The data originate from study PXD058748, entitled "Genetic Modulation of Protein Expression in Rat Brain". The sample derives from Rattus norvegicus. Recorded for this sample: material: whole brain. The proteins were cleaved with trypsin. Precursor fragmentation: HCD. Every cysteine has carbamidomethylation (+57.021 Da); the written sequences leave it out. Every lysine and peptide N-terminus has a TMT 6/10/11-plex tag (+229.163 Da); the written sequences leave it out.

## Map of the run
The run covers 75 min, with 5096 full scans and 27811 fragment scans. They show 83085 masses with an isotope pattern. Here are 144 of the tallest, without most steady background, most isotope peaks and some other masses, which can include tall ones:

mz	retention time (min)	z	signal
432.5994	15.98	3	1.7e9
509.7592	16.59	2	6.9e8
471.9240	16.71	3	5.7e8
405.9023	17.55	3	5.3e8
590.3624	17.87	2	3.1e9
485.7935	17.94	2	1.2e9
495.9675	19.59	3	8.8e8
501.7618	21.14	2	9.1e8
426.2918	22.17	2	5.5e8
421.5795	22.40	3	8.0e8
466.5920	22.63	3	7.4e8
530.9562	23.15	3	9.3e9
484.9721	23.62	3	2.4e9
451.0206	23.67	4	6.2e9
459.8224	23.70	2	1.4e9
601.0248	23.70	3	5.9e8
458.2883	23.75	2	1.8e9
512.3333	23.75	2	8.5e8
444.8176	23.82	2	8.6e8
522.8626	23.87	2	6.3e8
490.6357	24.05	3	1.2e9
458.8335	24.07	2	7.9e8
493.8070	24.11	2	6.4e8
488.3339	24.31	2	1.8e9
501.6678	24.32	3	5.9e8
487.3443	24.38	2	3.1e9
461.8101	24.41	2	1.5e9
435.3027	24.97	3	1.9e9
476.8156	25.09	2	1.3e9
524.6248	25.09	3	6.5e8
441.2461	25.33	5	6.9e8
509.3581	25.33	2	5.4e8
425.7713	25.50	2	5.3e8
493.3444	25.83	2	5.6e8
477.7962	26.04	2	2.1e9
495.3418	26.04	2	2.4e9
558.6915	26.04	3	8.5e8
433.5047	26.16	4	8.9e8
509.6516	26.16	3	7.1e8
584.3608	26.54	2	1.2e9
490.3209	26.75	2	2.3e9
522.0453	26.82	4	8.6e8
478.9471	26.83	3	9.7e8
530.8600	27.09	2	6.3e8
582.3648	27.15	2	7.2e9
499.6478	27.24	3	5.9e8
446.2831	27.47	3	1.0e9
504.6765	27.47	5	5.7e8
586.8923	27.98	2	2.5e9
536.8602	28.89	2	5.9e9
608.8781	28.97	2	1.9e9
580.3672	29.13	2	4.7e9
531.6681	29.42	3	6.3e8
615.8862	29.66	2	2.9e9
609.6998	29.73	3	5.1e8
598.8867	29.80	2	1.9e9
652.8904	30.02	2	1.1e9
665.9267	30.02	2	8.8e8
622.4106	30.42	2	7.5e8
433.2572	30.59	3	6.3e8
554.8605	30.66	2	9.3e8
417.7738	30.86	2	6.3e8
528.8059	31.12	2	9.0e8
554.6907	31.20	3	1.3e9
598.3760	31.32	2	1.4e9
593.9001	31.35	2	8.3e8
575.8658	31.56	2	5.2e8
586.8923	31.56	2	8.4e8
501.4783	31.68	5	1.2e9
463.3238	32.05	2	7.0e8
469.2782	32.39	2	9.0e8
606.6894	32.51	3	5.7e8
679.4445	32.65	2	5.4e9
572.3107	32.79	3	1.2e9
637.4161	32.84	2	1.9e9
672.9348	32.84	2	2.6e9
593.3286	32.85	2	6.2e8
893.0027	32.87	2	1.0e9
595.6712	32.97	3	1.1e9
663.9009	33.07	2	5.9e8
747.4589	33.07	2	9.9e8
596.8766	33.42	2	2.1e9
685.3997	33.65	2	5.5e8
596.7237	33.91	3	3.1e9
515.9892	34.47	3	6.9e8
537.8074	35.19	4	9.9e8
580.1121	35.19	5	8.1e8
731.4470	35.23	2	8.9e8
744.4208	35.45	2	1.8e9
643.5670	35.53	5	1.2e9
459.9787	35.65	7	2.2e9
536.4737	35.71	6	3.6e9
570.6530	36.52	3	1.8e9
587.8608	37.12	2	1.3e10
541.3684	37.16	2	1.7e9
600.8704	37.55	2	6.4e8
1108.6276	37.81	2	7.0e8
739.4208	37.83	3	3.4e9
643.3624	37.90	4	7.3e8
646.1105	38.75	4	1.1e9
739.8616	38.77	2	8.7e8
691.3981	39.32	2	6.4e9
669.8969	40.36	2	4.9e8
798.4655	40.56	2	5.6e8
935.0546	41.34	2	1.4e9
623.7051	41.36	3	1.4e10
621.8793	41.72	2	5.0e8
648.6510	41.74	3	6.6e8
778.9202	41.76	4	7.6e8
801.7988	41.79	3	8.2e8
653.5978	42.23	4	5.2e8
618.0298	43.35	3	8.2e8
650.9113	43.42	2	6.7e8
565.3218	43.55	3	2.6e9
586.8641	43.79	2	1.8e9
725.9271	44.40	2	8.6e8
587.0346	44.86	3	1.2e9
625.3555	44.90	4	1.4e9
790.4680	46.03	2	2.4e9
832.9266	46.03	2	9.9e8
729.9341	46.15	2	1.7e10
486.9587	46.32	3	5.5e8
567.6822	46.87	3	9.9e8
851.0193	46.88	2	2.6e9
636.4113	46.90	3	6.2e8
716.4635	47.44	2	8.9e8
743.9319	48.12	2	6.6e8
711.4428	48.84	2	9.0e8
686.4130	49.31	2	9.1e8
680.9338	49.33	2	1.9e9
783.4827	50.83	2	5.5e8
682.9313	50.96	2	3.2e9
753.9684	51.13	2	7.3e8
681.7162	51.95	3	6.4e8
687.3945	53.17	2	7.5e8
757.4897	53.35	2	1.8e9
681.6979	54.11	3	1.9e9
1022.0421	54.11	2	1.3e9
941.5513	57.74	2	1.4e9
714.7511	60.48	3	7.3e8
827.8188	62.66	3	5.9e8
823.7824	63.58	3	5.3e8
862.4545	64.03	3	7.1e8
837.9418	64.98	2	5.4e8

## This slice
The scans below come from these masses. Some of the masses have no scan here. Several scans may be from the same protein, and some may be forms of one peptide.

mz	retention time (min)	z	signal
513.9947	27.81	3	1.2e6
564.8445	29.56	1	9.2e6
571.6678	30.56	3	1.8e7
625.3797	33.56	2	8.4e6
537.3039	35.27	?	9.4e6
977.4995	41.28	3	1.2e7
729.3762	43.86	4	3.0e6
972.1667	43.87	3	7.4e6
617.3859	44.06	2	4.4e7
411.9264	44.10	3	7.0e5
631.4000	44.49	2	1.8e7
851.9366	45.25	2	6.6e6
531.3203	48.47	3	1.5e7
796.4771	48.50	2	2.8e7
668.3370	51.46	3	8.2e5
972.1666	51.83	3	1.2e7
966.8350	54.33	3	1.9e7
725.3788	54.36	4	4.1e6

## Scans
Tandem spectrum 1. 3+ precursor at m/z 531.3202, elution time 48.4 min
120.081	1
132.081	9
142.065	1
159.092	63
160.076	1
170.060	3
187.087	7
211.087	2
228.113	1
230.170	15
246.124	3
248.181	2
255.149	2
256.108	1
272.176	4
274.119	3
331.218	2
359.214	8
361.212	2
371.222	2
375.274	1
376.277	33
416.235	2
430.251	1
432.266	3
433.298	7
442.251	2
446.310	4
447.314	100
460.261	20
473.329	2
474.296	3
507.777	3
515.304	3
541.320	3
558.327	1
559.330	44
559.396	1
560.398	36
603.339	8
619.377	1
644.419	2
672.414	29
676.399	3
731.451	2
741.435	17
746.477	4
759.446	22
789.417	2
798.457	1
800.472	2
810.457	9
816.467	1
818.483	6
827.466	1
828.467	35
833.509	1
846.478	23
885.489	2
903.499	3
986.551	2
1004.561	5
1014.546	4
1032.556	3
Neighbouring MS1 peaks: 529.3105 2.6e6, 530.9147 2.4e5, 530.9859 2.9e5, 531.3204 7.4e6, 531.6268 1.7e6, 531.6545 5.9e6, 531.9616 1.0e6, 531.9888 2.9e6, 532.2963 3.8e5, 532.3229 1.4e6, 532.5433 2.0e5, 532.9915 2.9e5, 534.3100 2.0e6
Best candidate: ETVLSSWIAK, probability 99%
Protein: Calcium dependent secretion activator 2 (Cadps2, A0A8I6GDI0)
What each peak is: 159.09: immonium W | 230.17: intact tag | 246.12: int(SW-CO) | 256.11: int(SW-H2O) | 274.12: int(SW) | 331.22: a1+ | 359.21: b1+ | 376.28: y1+ | 432.27: a2+ | 442.25: b2-H2O+ | 447.31: y2+ | 460.26: b2+ | 541.32: b3-H2O+ | 559.33: b3+ | 560.40: y3+ | 644.42: a4+ | 672.41: b4+ | 731.45: a5+ | 741.44: b5-H2O+ | 746.48: y4+ | 759.45: b5+ | 818.48: a6+ | 828.47: b6-H2O+ | 833.51: y5+ | 846.48: b6+ | 1004.56: a7+ | 1014.55: b7-H2O+ | 1032.56: b7+

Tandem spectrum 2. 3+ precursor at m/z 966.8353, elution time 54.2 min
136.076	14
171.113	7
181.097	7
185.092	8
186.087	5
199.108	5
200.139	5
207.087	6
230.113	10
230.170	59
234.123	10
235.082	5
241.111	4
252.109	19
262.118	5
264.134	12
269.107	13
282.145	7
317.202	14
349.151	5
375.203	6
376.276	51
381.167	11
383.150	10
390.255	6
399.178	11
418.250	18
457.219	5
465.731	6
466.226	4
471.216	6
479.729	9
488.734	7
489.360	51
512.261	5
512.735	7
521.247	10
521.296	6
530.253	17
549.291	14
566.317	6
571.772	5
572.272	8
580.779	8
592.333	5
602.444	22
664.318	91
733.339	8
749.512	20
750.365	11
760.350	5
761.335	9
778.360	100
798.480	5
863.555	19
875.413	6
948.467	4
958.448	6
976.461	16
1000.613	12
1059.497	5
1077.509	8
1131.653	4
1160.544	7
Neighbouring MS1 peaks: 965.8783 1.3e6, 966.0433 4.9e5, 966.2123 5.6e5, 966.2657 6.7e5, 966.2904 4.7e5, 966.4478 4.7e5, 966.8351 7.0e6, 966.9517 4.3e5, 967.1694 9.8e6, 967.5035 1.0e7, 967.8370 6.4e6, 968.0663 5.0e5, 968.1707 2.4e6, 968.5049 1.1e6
Best candidate: STMDNPTTTQYANLMHNFILK, probability 99%
Protein: Dynein light chain roadblock-type 1 (Dynlrb1, P62628)
What each peak is: 136.08: immonium Y | 171.11: int(PT-CO) | 181.10: int(PT-H2O) | 186.09: int(AN) | 199.11: int(PT) | 230.11: int(TQ) | 230.17: intact tag | 234.12: int(NF-CO) | 241.11: int(MH-CO) | 252.11: int(HN) | 262.12: int(NF) | 269.11: int(MH) | 317.20: b1+ | 349.15: int(YAN) | 375.20: int(NFI) | 376.28: y1+ | 383.15: int(MHN) | 390.26: a2+ | 399.18: int(HNF) | 418.25: b2+ | 489.36: y2+ | 512.26: int(HNFI) | 521.30: a3+ | 549.29: b3+ | 602.44: y3+ | 664.32: b4+ | 749.51: y4+ | 750.37: a5+ | 760.35: b5-H2O+ | 761.34: b5-NH3+ | 778.36: b5+ | 863.56: y5+ | 875.41: b6+ | 948.47: a7+ | 958.45: b7-H2O+ | 976.46: b7+ | 1000.61: y6+ | 1059.50: b8-H2O+ | 1077.51: b8+ | 1131.65: y7+ | 1160.54: b9-H2O+

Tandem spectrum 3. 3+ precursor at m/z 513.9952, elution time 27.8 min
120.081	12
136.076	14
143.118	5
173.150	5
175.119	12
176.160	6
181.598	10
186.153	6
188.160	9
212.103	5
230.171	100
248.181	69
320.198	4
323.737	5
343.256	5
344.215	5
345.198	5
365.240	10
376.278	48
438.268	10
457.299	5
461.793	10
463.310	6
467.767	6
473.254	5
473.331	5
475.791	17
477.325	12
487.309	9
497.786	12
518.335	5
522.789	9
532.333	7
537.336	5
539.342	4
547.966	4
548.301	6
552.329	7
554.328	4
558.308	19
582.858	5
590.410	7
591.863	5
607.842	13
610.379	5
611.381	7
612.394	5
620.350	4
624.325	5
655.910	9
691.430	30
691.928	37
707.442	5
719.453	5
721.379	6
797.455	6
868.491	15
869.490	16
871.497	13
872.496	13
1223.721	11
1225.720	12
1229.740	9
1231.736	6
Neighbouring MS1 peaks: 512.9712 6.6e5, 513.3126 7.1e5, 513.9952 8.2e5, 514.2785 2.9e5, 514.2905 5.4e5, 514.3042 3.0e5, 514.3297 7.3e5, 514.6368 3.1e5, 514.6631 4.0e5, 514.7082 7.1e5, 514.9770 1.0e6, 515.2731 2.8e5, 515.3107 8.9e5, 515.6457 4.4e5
Best candidate: SKFELTK, probability 99%
Protein: FAST kinase domains 5 (Fastkd5, A0A8I6AAM0)
What each peak is: 120.08: immonium F | 230.17: intact tag | 376.28: y1+ | 475.79: b4++ | 477.33: y2+ | 532.33: b5++ | 582.86: b6++ | 590.41: y3+ | 612.39: y6++ | 719.45: y4+

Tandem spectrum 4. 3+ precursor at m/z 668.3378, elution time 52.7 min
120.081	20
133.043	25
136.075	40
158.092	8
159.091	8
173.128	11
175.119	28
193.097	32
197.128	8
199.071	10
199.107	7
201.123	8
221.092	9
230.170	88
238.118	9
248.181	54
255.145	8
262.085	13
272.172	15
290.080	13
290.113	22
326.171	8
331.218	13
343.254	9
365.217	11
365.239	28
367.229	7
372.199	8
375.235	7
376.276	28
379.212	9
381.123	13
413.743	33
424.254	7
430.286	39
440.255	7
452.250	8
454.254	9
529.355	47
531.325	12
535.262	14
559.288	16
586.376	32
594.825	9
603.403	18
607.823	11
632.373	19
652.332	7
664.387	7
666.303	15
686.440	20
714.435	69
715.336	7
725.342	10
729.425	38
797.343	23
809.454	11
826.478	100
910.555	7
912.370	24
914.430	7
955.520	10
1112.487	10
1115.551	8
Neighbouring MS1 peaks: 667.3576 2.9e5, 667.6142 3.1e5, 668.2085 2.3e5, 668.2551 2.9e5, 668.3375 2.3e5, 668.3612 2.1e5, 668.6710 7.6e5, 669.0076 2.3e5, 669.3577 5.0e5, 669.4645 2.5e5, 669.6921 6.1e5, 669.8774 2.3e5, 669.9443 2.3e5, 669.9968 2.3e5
Best candidate: TVVGQITVDM(+15.99)MYGGMR, probability 45%; else TVVGQITVDMM(+15.99)YGGMR, probability 35%; else TVVGQITVDMMYGGM(+15.99)R, probability 10%
The doubt is over which residue is modified.
Protein: Citrate synthase, mitochondrial (Cs, Q8VHF5)
What each peak is, assuming the first: 136.08: immonium Y | 158.09: y1-NH3+ | 175.12: y1+ | 230.17: intact tag | 331.22: b1+ | 430.29: b2+ | 529.36: b3+ | 586.38: b4+ | 686.44: a5+ | 714.44: b5+ | 797.34: y7-CH4SO+ | 910.56: b7-H2O+ | 912.37: y8-CH4SO+ | 1112.49: y10-CH4SO+

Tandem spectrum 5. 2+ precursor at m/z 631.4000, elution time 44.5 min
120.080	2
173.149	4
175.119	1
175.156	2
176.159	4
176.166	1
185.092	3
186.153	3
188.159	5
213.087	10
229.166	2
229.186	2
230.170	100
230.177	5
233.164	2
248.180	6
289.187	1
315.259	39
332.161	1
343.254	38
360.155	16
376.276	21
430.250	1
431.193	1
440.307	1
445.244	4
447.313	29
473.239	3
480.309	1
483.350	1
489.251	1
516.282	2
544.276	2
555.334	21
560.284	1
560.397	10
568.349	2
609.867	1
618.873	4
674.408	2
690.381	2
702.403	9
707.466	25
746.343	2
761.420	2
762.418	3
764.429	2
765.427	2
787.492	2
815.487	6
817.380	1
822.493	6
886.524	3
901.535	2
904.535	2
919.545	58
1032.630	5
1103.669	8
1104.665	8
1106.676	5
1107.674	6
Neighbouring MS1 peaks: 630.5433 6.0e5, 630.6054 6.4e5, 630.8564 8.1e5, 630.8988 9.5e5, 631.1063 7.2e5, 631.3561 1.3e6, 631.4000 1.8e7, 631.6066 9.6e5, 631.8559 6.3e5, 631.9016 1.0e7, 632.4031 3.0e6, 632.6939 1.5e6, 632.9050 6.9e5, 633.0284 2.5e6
Best candidate: LPDFLAK, probability 60%; else LPDFIAK, probability 35%
The I/L forms fit the peaks equally well.
Protein: Adenosine deaminase (Ada, Q920P6) (or a close relative)
What each peak is, assuming the first: 120.08: immonium F | 185.09: int(PD-CO) | 213.09: int(PD) | 230.17: intact tag | 315.26: a1+ | 343.25: b1+ | 360.16: int(PDF) | 376.28: y1+ | 440.31: b2+ | 447.31: y2+ | 473.24: int(PDFL) | 544.28: int(PDFLA) | 555.33: b3+ | 560.40: y3+ | 674.41: a4+ | 702.40: b4+ | 707.47: y4+ | 787.49: a5+ | 815.49: b5+ | 822.49: y5+ | 886.52: b6+ | 901.54: y6-H2O+ | 919.55: y6+

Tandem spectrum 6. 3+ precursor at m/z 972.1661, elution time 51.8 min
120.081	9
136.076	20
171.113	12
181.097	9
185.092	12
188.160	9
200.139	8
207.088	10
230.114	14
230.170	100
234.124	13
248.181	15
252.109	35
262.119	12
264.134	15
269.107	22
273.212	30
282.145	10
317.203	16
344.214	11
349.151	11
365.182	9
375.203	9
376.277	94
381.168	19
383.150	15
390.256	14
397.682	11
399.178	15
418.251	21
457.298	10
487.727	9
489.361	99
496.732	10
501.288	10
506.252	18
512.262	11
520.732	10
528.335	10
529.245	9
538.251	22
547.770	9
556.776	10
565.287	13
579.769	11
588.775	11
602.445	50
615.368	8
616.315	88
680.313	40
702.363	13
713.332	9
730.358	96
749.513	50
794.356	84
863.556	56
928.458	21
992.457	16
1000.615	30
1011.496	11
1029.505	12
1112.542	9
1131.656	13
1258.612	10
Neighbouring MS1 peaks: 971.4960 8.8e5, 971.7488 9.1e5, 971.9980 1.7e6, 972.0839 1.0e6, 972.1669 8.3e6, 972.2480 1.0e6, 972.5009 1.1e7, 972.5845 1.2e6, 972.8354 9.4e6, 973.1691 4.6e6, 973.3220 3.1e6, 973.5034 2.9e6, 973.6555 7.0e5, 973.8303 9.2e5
Against scan 2, the neutral mass is about 15.99 Da heavier. The peaks in common include that scan's b2+, y1+, y2+, y3+, y4+, y5+, y6+ and y7+. Moved by the same mass: that scan's b3+ to 565.29, b4+ to 680.31, b5+ to 794.36, b7+ to 992.46.
Best candidate: STM(+15.99)DNPTTTQYANLMHNFILK, probability 99%
Protein: Dynein light chain roadblock-type 1 (Dynlrb1, P62628)
What each peak is: 120.08: immonium F | 136.08: immonium Y | 230.11: int(TQ) | 230.17: intact tag | 234.12: int(NF-CO) | 252.11: int(HN) | 262.12: int(NF) | 269.11: int(MH) | 317.20: b1+ | 349.15: int(YAN) | 375.20: int(NFI) | 376.28: y1+ | 383.15: int(MHN) | 390.26: a2+ | 399.18: int(HNF) | 418.25: b2+ | 489.36: y2+ | 501.29: b3-CH4SO+ | 512.26: int(HNFI) | 565.29: b3+ | 602.45: y3+ | 616.32: b4-CH4SO+ | 680.31: b4+ | 730.36: b5-CH4SO+ | 749.51: y4+ | 794.36: b5+ | 863.56: y5+ | 928.46: b7-CH4SO+ | 992.46: b7+ | 1000.62: y6+ | 1029.51: b8-CH4SO+ | 1131.66: y7+ | 1258.61: b10-CH4SO+

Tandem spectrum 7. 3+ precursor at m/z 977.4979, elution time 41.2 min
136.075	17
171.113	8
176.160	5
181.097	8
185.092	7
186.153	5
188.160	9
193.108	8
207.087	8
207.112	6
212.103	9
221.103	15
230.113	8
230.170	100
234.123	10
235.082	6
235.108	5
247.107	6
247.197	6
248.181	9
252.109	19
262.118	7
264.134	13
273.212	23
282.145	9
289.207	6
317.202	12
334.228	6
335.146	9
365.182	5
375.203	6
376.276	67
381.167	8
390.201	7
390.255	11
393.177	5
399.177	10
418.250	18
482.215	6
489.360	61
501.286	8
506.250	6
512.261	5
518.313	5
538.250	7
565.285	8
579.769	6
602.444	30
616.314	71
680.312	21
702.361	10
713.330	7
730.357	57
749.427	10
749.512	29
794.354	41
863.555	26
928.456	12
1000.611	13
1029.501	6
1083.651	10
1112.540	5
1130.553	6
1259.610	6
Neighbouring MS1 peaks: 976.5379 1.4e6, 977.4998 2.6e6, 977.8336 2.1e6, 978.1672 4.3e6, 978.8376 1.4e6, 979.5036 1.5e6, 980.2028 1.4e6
Relative to scan 6, the neutral mass is about 16.00 Da heavier. The peaks in common include that scan's b4+, b5+, y1+, y2+, y3+, y4+, y5+ and y6+.
Best candidate: STM(+15.99)DNPTTTQYANLM(+15.99)HNFILK, probability 99%
Protein: Dynein light chain roadblock-type 1 (Dynlrb1, P62628)
What each peak is: 136.08: immonium Y | 230.17: intact tag | 289.21: a1+ | 317.20: b1+ | 375.20: int(NFI) | 376.28: y1+ | 390.26: a2+ | 393.18: int(TQY) | 399.18: int(HNF) | 418.25: b2+ | 489.36: y2+ | 501.29: b3-CH4SO+ | 512.26: int(HNFI) | 565.29: b3+ | 602.44: y3+ | 616.31: b4-CH4SO+ | 680.31: b4+ | 730.36: b5-CH4SO+ | 749.51: y4+ | 794.35: b5+ | 863.56: y5+ | 928.46: b7-CH4SO+ | 1000.61: y6+ | 1029.50: b8-CH4SO+ | 1083.65: y7-CH4SO+ | 1130.55: b9-CH4SO+

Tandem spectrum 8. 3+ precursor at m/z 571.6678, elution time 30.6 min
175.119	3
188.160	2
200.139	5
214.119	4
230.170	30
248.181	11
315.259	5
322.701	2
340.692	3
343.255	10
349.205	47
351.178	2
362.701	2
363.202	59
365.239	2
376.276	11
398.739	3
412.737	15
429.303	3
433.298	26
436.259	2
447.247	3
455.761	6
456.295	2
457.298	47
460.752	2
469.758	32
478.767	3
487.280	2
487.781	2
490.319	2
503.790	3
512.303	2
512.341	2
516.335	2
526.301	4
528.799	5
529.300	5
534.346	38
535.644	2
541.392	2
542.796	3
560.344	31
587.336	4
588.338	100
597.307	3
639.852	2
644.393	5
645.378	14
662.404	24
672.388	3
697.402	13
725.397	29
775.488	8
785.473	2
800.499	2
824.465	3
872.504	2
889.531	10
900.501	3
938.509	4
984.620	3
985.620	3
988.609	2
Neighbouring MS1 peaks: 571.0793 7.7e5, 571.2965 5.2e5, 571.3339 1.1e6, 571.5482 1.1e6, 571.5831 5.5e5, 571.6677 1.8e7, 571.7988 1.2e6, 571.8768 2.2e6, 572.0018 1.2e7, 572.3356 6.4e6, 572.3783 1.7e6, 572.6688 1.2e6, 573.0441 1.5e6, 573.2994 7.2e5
Best candidate: LNMHVNIQTGK, probability 99%
Protein: Amyloid beta precursor like protein 2 (Aplp2, P15943)
What each peak is: 214.12: int(VN) | 230.17: intact tag | 315.26: a1+ | 322.70: y4-H2O++ | 343.26: b1+ | 351.18: int(HVN) | 363.20: b4++ | 376.28: y1+ | 412.74: b5++ | 429.30: a2+ | 433.30: y2+ | 457.30: b2+ | 460.75: b6-H2O++ | 469.76: b6++ | 516.34: y3-H2O+ | 526.30: b7++ | 534.35: y3+ | 560.34: a3+ | 588.34: b3+ | 644.39: y4-H2O+ | 645.38: y4-NH3+ | 662.40: y4+ | 697.40: a4+ | 725.40: b4+ | 775.49: y5+ | 824.47: b5+ | 872.50: y6-NH3+ | 889.53: y6+ | 938.51: b6+ | 988.61: y7+

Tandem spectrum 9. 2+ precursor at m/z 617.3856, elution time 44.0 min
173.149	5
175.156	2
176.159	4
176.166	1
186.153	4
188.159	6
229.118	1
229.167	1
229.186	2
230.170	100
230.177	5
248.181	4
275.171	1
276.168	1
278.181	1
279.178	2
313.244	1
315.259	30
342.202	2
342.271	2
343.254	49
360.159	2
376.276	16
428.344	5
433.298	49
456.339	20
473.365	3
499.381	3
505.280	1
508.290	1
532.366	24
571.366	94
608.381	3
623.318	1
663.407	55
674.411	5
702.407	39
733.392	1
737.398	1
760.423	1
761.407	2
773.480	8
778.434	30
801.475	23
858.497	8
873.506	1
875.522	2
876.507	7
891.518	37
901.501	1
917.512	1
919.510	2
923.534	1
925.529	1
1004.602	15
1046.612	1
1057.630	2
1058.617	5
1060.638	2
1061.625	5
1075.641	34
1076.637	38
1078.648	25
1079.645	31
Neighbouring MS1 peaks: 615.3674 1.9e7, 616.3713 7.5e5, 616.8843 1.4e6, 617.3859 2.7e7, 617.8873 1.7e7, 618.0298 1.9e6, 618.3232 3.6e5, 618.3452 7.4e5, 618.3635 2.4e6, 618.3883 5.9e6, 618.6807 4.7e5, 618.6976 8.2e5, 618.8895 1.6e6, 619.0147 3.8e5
Best candidate: LLDMVGK, probability 99%
Protein: GTP-binding protein Rheb (Rheb, Q62639)
What each peak is: 229.12: int(LD) | 230.17: intact tag | 315.26: a1+ | 343.25: b1+ | 360.16: int(LDM) | 376.28: y1+ | 428.34: a2+ | 433.30: y2+ | 456.34: b2+ | 532.37: y3+ | 571.37: b3+ | 608.38: p-H2O++ | 663.41: y4+ | 674.41: a4+ | 702.41: b4+ | 760.42: y5-H2O+ | 761.41: y5-NH3+ | 773.48: a5+ | 778.43: y5+ | 801.48: b5+ | 858.50: b6+ | 873.51: y6-H2O+ | 891.52: y6+

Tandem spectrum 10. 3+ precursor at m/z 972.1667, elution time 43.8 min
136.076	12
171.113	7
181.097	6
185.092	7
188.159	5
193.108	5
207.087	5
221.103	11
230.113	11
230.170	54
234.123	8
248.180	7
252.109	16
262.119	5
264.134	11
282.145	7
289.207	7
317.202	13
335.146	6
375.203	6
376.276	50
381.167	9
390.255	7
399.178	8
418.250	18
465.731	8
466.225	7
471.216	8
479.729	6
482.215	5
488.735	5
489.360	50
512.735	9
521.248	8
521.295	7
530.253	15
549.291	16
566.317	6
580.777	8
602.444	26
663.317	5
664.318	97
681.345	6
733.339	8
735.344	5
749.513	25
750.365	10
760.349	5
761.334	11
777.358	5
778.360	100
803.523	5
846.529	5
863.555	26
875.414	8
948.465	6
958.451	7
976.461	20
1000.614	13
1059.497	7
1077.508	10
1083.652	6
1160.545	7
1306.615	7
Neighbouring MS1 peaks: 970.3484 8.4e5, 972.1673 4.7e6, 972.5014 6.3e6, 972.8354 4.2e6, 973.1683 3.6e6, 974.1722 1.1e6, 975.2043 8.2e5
The same precursor as scan 6, but 8 min earlier. A modification may sit on another residue here, which would move the fragments between the two sites. Recurring here: that scan's b1+, b2+, y1+, y2+, y3+, y4+, y5+ and y6+.
Best candidate: STMDNPTTTQYANLM(+15.99)HNFILK, probability 99%
Protein: Dynein light chain roadblock-type 1 (Dynlrb1, P62628)
What each peak is: 136.08: immonium Y | 230.11: int(TQ) | 230.17: intact tag | 234.12: int(NF-CO) | 252.11: int(HN) | 262.12: int(NF) | 289.21: a1+ | 317.20: b1+ | 375.20: int(NFI) | 376.28: y1+ | 390.26: a2+ | 399.18: int(HNF) | 418.25: b2+ | 489.36: y2+ | 521.30: a3+ | 549.29: b3+ | 602.44: y3+ | 664.32: b4+ | 749.51: y4+ | 750.37: a5+ | 760.35: b5-H2O+ | 761.33: b5-NH3+ | 778.36: b5+ | 846.53: y5-NH3+ | 863.56: y5+ | 875.41: b6+ | 948.47: a7+ | 958.45: b7-H2O+ | 976.46: b7+ | 1000.61: y6+ | 1059.50: b8-H2O+ | 1077.51: b8+ | 1083.65: y7-CH4SO+ | 1160.55: b9-H2O+ | 1306.62: b10+

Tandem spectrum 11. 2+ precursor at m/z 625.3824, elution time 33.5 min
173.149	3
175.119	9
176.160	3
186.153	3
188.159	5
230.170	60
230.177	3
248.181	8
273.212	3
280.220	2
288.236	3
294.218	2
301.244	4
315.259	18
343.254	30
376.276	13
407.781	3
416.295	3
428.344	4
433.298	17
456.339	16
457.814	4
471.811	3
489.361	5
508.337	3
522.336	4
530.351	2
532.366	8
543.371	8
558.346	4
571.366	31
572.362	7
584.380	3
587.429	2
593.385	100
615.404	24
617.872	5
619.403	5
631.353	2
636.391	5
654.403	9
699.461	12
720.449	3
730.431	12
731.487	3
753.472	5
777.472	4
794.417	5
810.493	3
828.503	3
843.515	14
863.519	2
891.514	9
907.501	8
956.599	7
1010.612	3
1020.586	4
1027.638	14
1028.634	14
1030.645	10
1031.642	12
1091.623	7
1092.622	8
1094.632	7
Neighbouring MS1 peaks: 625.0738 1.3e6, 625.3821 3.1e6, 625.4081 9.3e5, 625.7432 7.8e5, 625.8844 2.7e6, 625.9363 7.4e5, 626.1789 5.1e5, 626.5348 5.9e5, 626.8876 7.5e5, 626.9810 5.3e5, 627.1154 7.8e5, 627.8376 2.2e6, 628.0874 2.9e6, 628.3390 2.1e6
Against scan 9, this peptide measures about 15.99 Da heavier. Recurring here: that scan's b1+, b2+, b3+, y1+, y2+ and y3+.
Best candidate: LLDM(+15.99)VGK, probability 99%
Protein: GTP-binding protein Rheb (Rheb, Q62639)
What each peak is: 230.17: intact tag | 315.26: a1+ | 343.25: b1+ | 376.28: y1+ | 428.34: a2+ | 433.30: y2+ | 456.34: b2+ | 532.37: y3+ | 543.37: a3+ | 571.37: b3+ | 593.39: p-CH4SO++ | 615.40: y4-CH4SO+ | 654.40: b4-CH4SO+ | 730.43: y5-CH4SO+ | 753.47: b5-CH4SO+ | 810.49: b6-CH4SO+ | 843.52: y6-CH4SO+

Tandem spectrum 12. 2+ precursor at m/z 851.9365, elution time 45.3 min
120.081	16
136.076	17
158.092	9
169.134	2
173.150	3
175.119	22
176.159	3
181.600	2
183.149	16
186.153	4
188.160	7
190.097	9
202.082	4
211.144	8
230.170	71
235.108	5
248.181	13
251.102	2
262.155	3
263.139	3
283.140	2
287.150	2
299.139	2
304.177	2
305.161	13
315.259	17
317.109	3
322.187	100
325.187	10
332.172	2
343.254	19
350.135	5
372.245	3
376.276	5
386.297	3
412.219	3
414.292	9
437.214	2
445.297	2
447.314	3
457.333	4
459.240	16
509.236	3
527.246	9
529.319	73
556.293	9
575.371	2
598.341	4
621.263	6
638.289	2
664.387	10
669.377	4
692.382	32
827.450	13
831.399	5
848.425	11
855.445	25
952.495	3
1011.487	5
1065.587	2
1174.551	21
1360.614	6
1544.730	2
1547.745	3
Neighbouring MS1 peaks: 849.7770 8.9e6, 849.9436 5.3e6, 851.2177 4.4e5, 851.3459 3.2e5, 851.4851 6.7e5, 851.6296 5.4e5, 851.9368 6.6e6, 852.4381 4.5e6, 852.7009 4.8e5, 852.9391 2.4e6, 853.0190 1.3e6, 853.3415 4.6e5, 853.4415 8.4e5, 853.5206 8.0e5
Best candidate: LADYYPINSDFR, probability 99%
Protein: Electrogenic sodium bicarbonate cotransporter 1 (Slc4a4, Q9JI66)
What each peak is: 120.08: immonium F | 136.08: immonium Y | 158.09: y1-NH3+ | 175.12: y1+ | 183.15: int(PI-CO) | 202.08: int(NS) | 211.14: int(PI) | 230.17: intact tag | 304.18: y2-H2O+ | 305.16: y2-NH3+ | 315.26: a1+ | 317.11: int(NSD) | 322.19: y2+ | 325.19: int(PIN) | 343.25: b1+ | 350.14: int(ADY) | 386.30: a2+ | 412.22: int(PINS) | 414.29: b2+ | 437.21: y3+ | 527.25: int(PINSD) | 529.32: b3+ | 621.26: y5-NH3+ | 638.29: y5+ | 664.39: a4+ | 692.38: b4+ | 827.45: a5+ | 831.40: y7-NH3+ | 848.43: y7+ | 855.45: b5+ | 952.50: b6+ | 1011.49: y8+ | 1065.59: b7+ | 1174.55: y9+ | 1360.61: y11+

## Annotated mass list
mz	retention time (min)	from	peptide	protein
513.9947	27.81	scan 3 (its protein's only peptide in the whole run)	SKFELTK	Fastkd5 (rests on one peptide)
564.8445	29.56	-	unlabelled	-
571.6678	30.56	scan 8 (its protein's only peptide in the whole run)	LNMHVNIQTGK	Aplp2 (rests on one peptide)
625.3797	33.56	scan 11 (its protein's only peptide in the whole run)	LLDM(+15.99)VGK	Rheb (rests on one peptide)
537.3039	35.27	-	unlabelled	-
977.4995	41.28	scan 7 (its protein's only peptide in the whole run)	STM(+15.99)DNPTTTQYANLM(+15.99)HNFILK	Dynlrb1 (rests on one peptide)
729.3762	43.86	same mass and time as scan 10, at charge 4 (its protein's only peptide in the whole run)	STMDNPTTTQYANLM(+15.99)HNFILK	Dynlrb1 (rests on one peptide)
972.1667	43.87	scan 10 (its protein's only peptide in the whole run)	STMDNPTTTQYANLM(+15.99)HNFILK	Dynlrb1 (rests on one peptide)
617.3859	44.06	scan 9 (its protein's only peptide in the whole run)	LLDMVGK	Rheb (rests on one peptide)
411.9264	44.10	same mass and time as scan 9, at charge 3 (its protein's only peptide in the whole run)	LLDMVGK	Rheb (rests on one peptide)
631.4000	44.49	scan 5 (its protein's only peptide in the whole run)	LPDFLAK (I or L uncertain)	Ada (or a close relative) (rests on one peptide)
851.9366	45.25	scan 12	LADYYPINSDFR	Slc4a4
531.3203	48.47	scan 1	ETVLSSWIAK	Cadps2
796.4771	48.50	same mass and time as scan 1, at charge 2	ETVLSSWIAK	Cadps2
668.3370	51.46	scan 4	TVVGQITVDM(+15.99)MYGGMR (site uncertain)	Cs
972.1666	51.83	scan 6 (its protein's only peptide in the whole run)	STM(+15.99)DNPTTTQYANLMHNFILK	Dynlrb1 (rests on one peptide)
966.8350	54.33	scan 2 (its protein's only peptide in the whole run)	STMDNPTTTQYANLMHNFILK	Dynlrb1 (rests on one peptide)
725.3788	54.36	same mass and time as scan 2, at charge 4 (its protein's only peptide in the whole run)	STMDNPTTTQYANLMHNFILK	Dynlrb1 (rests on one peptide)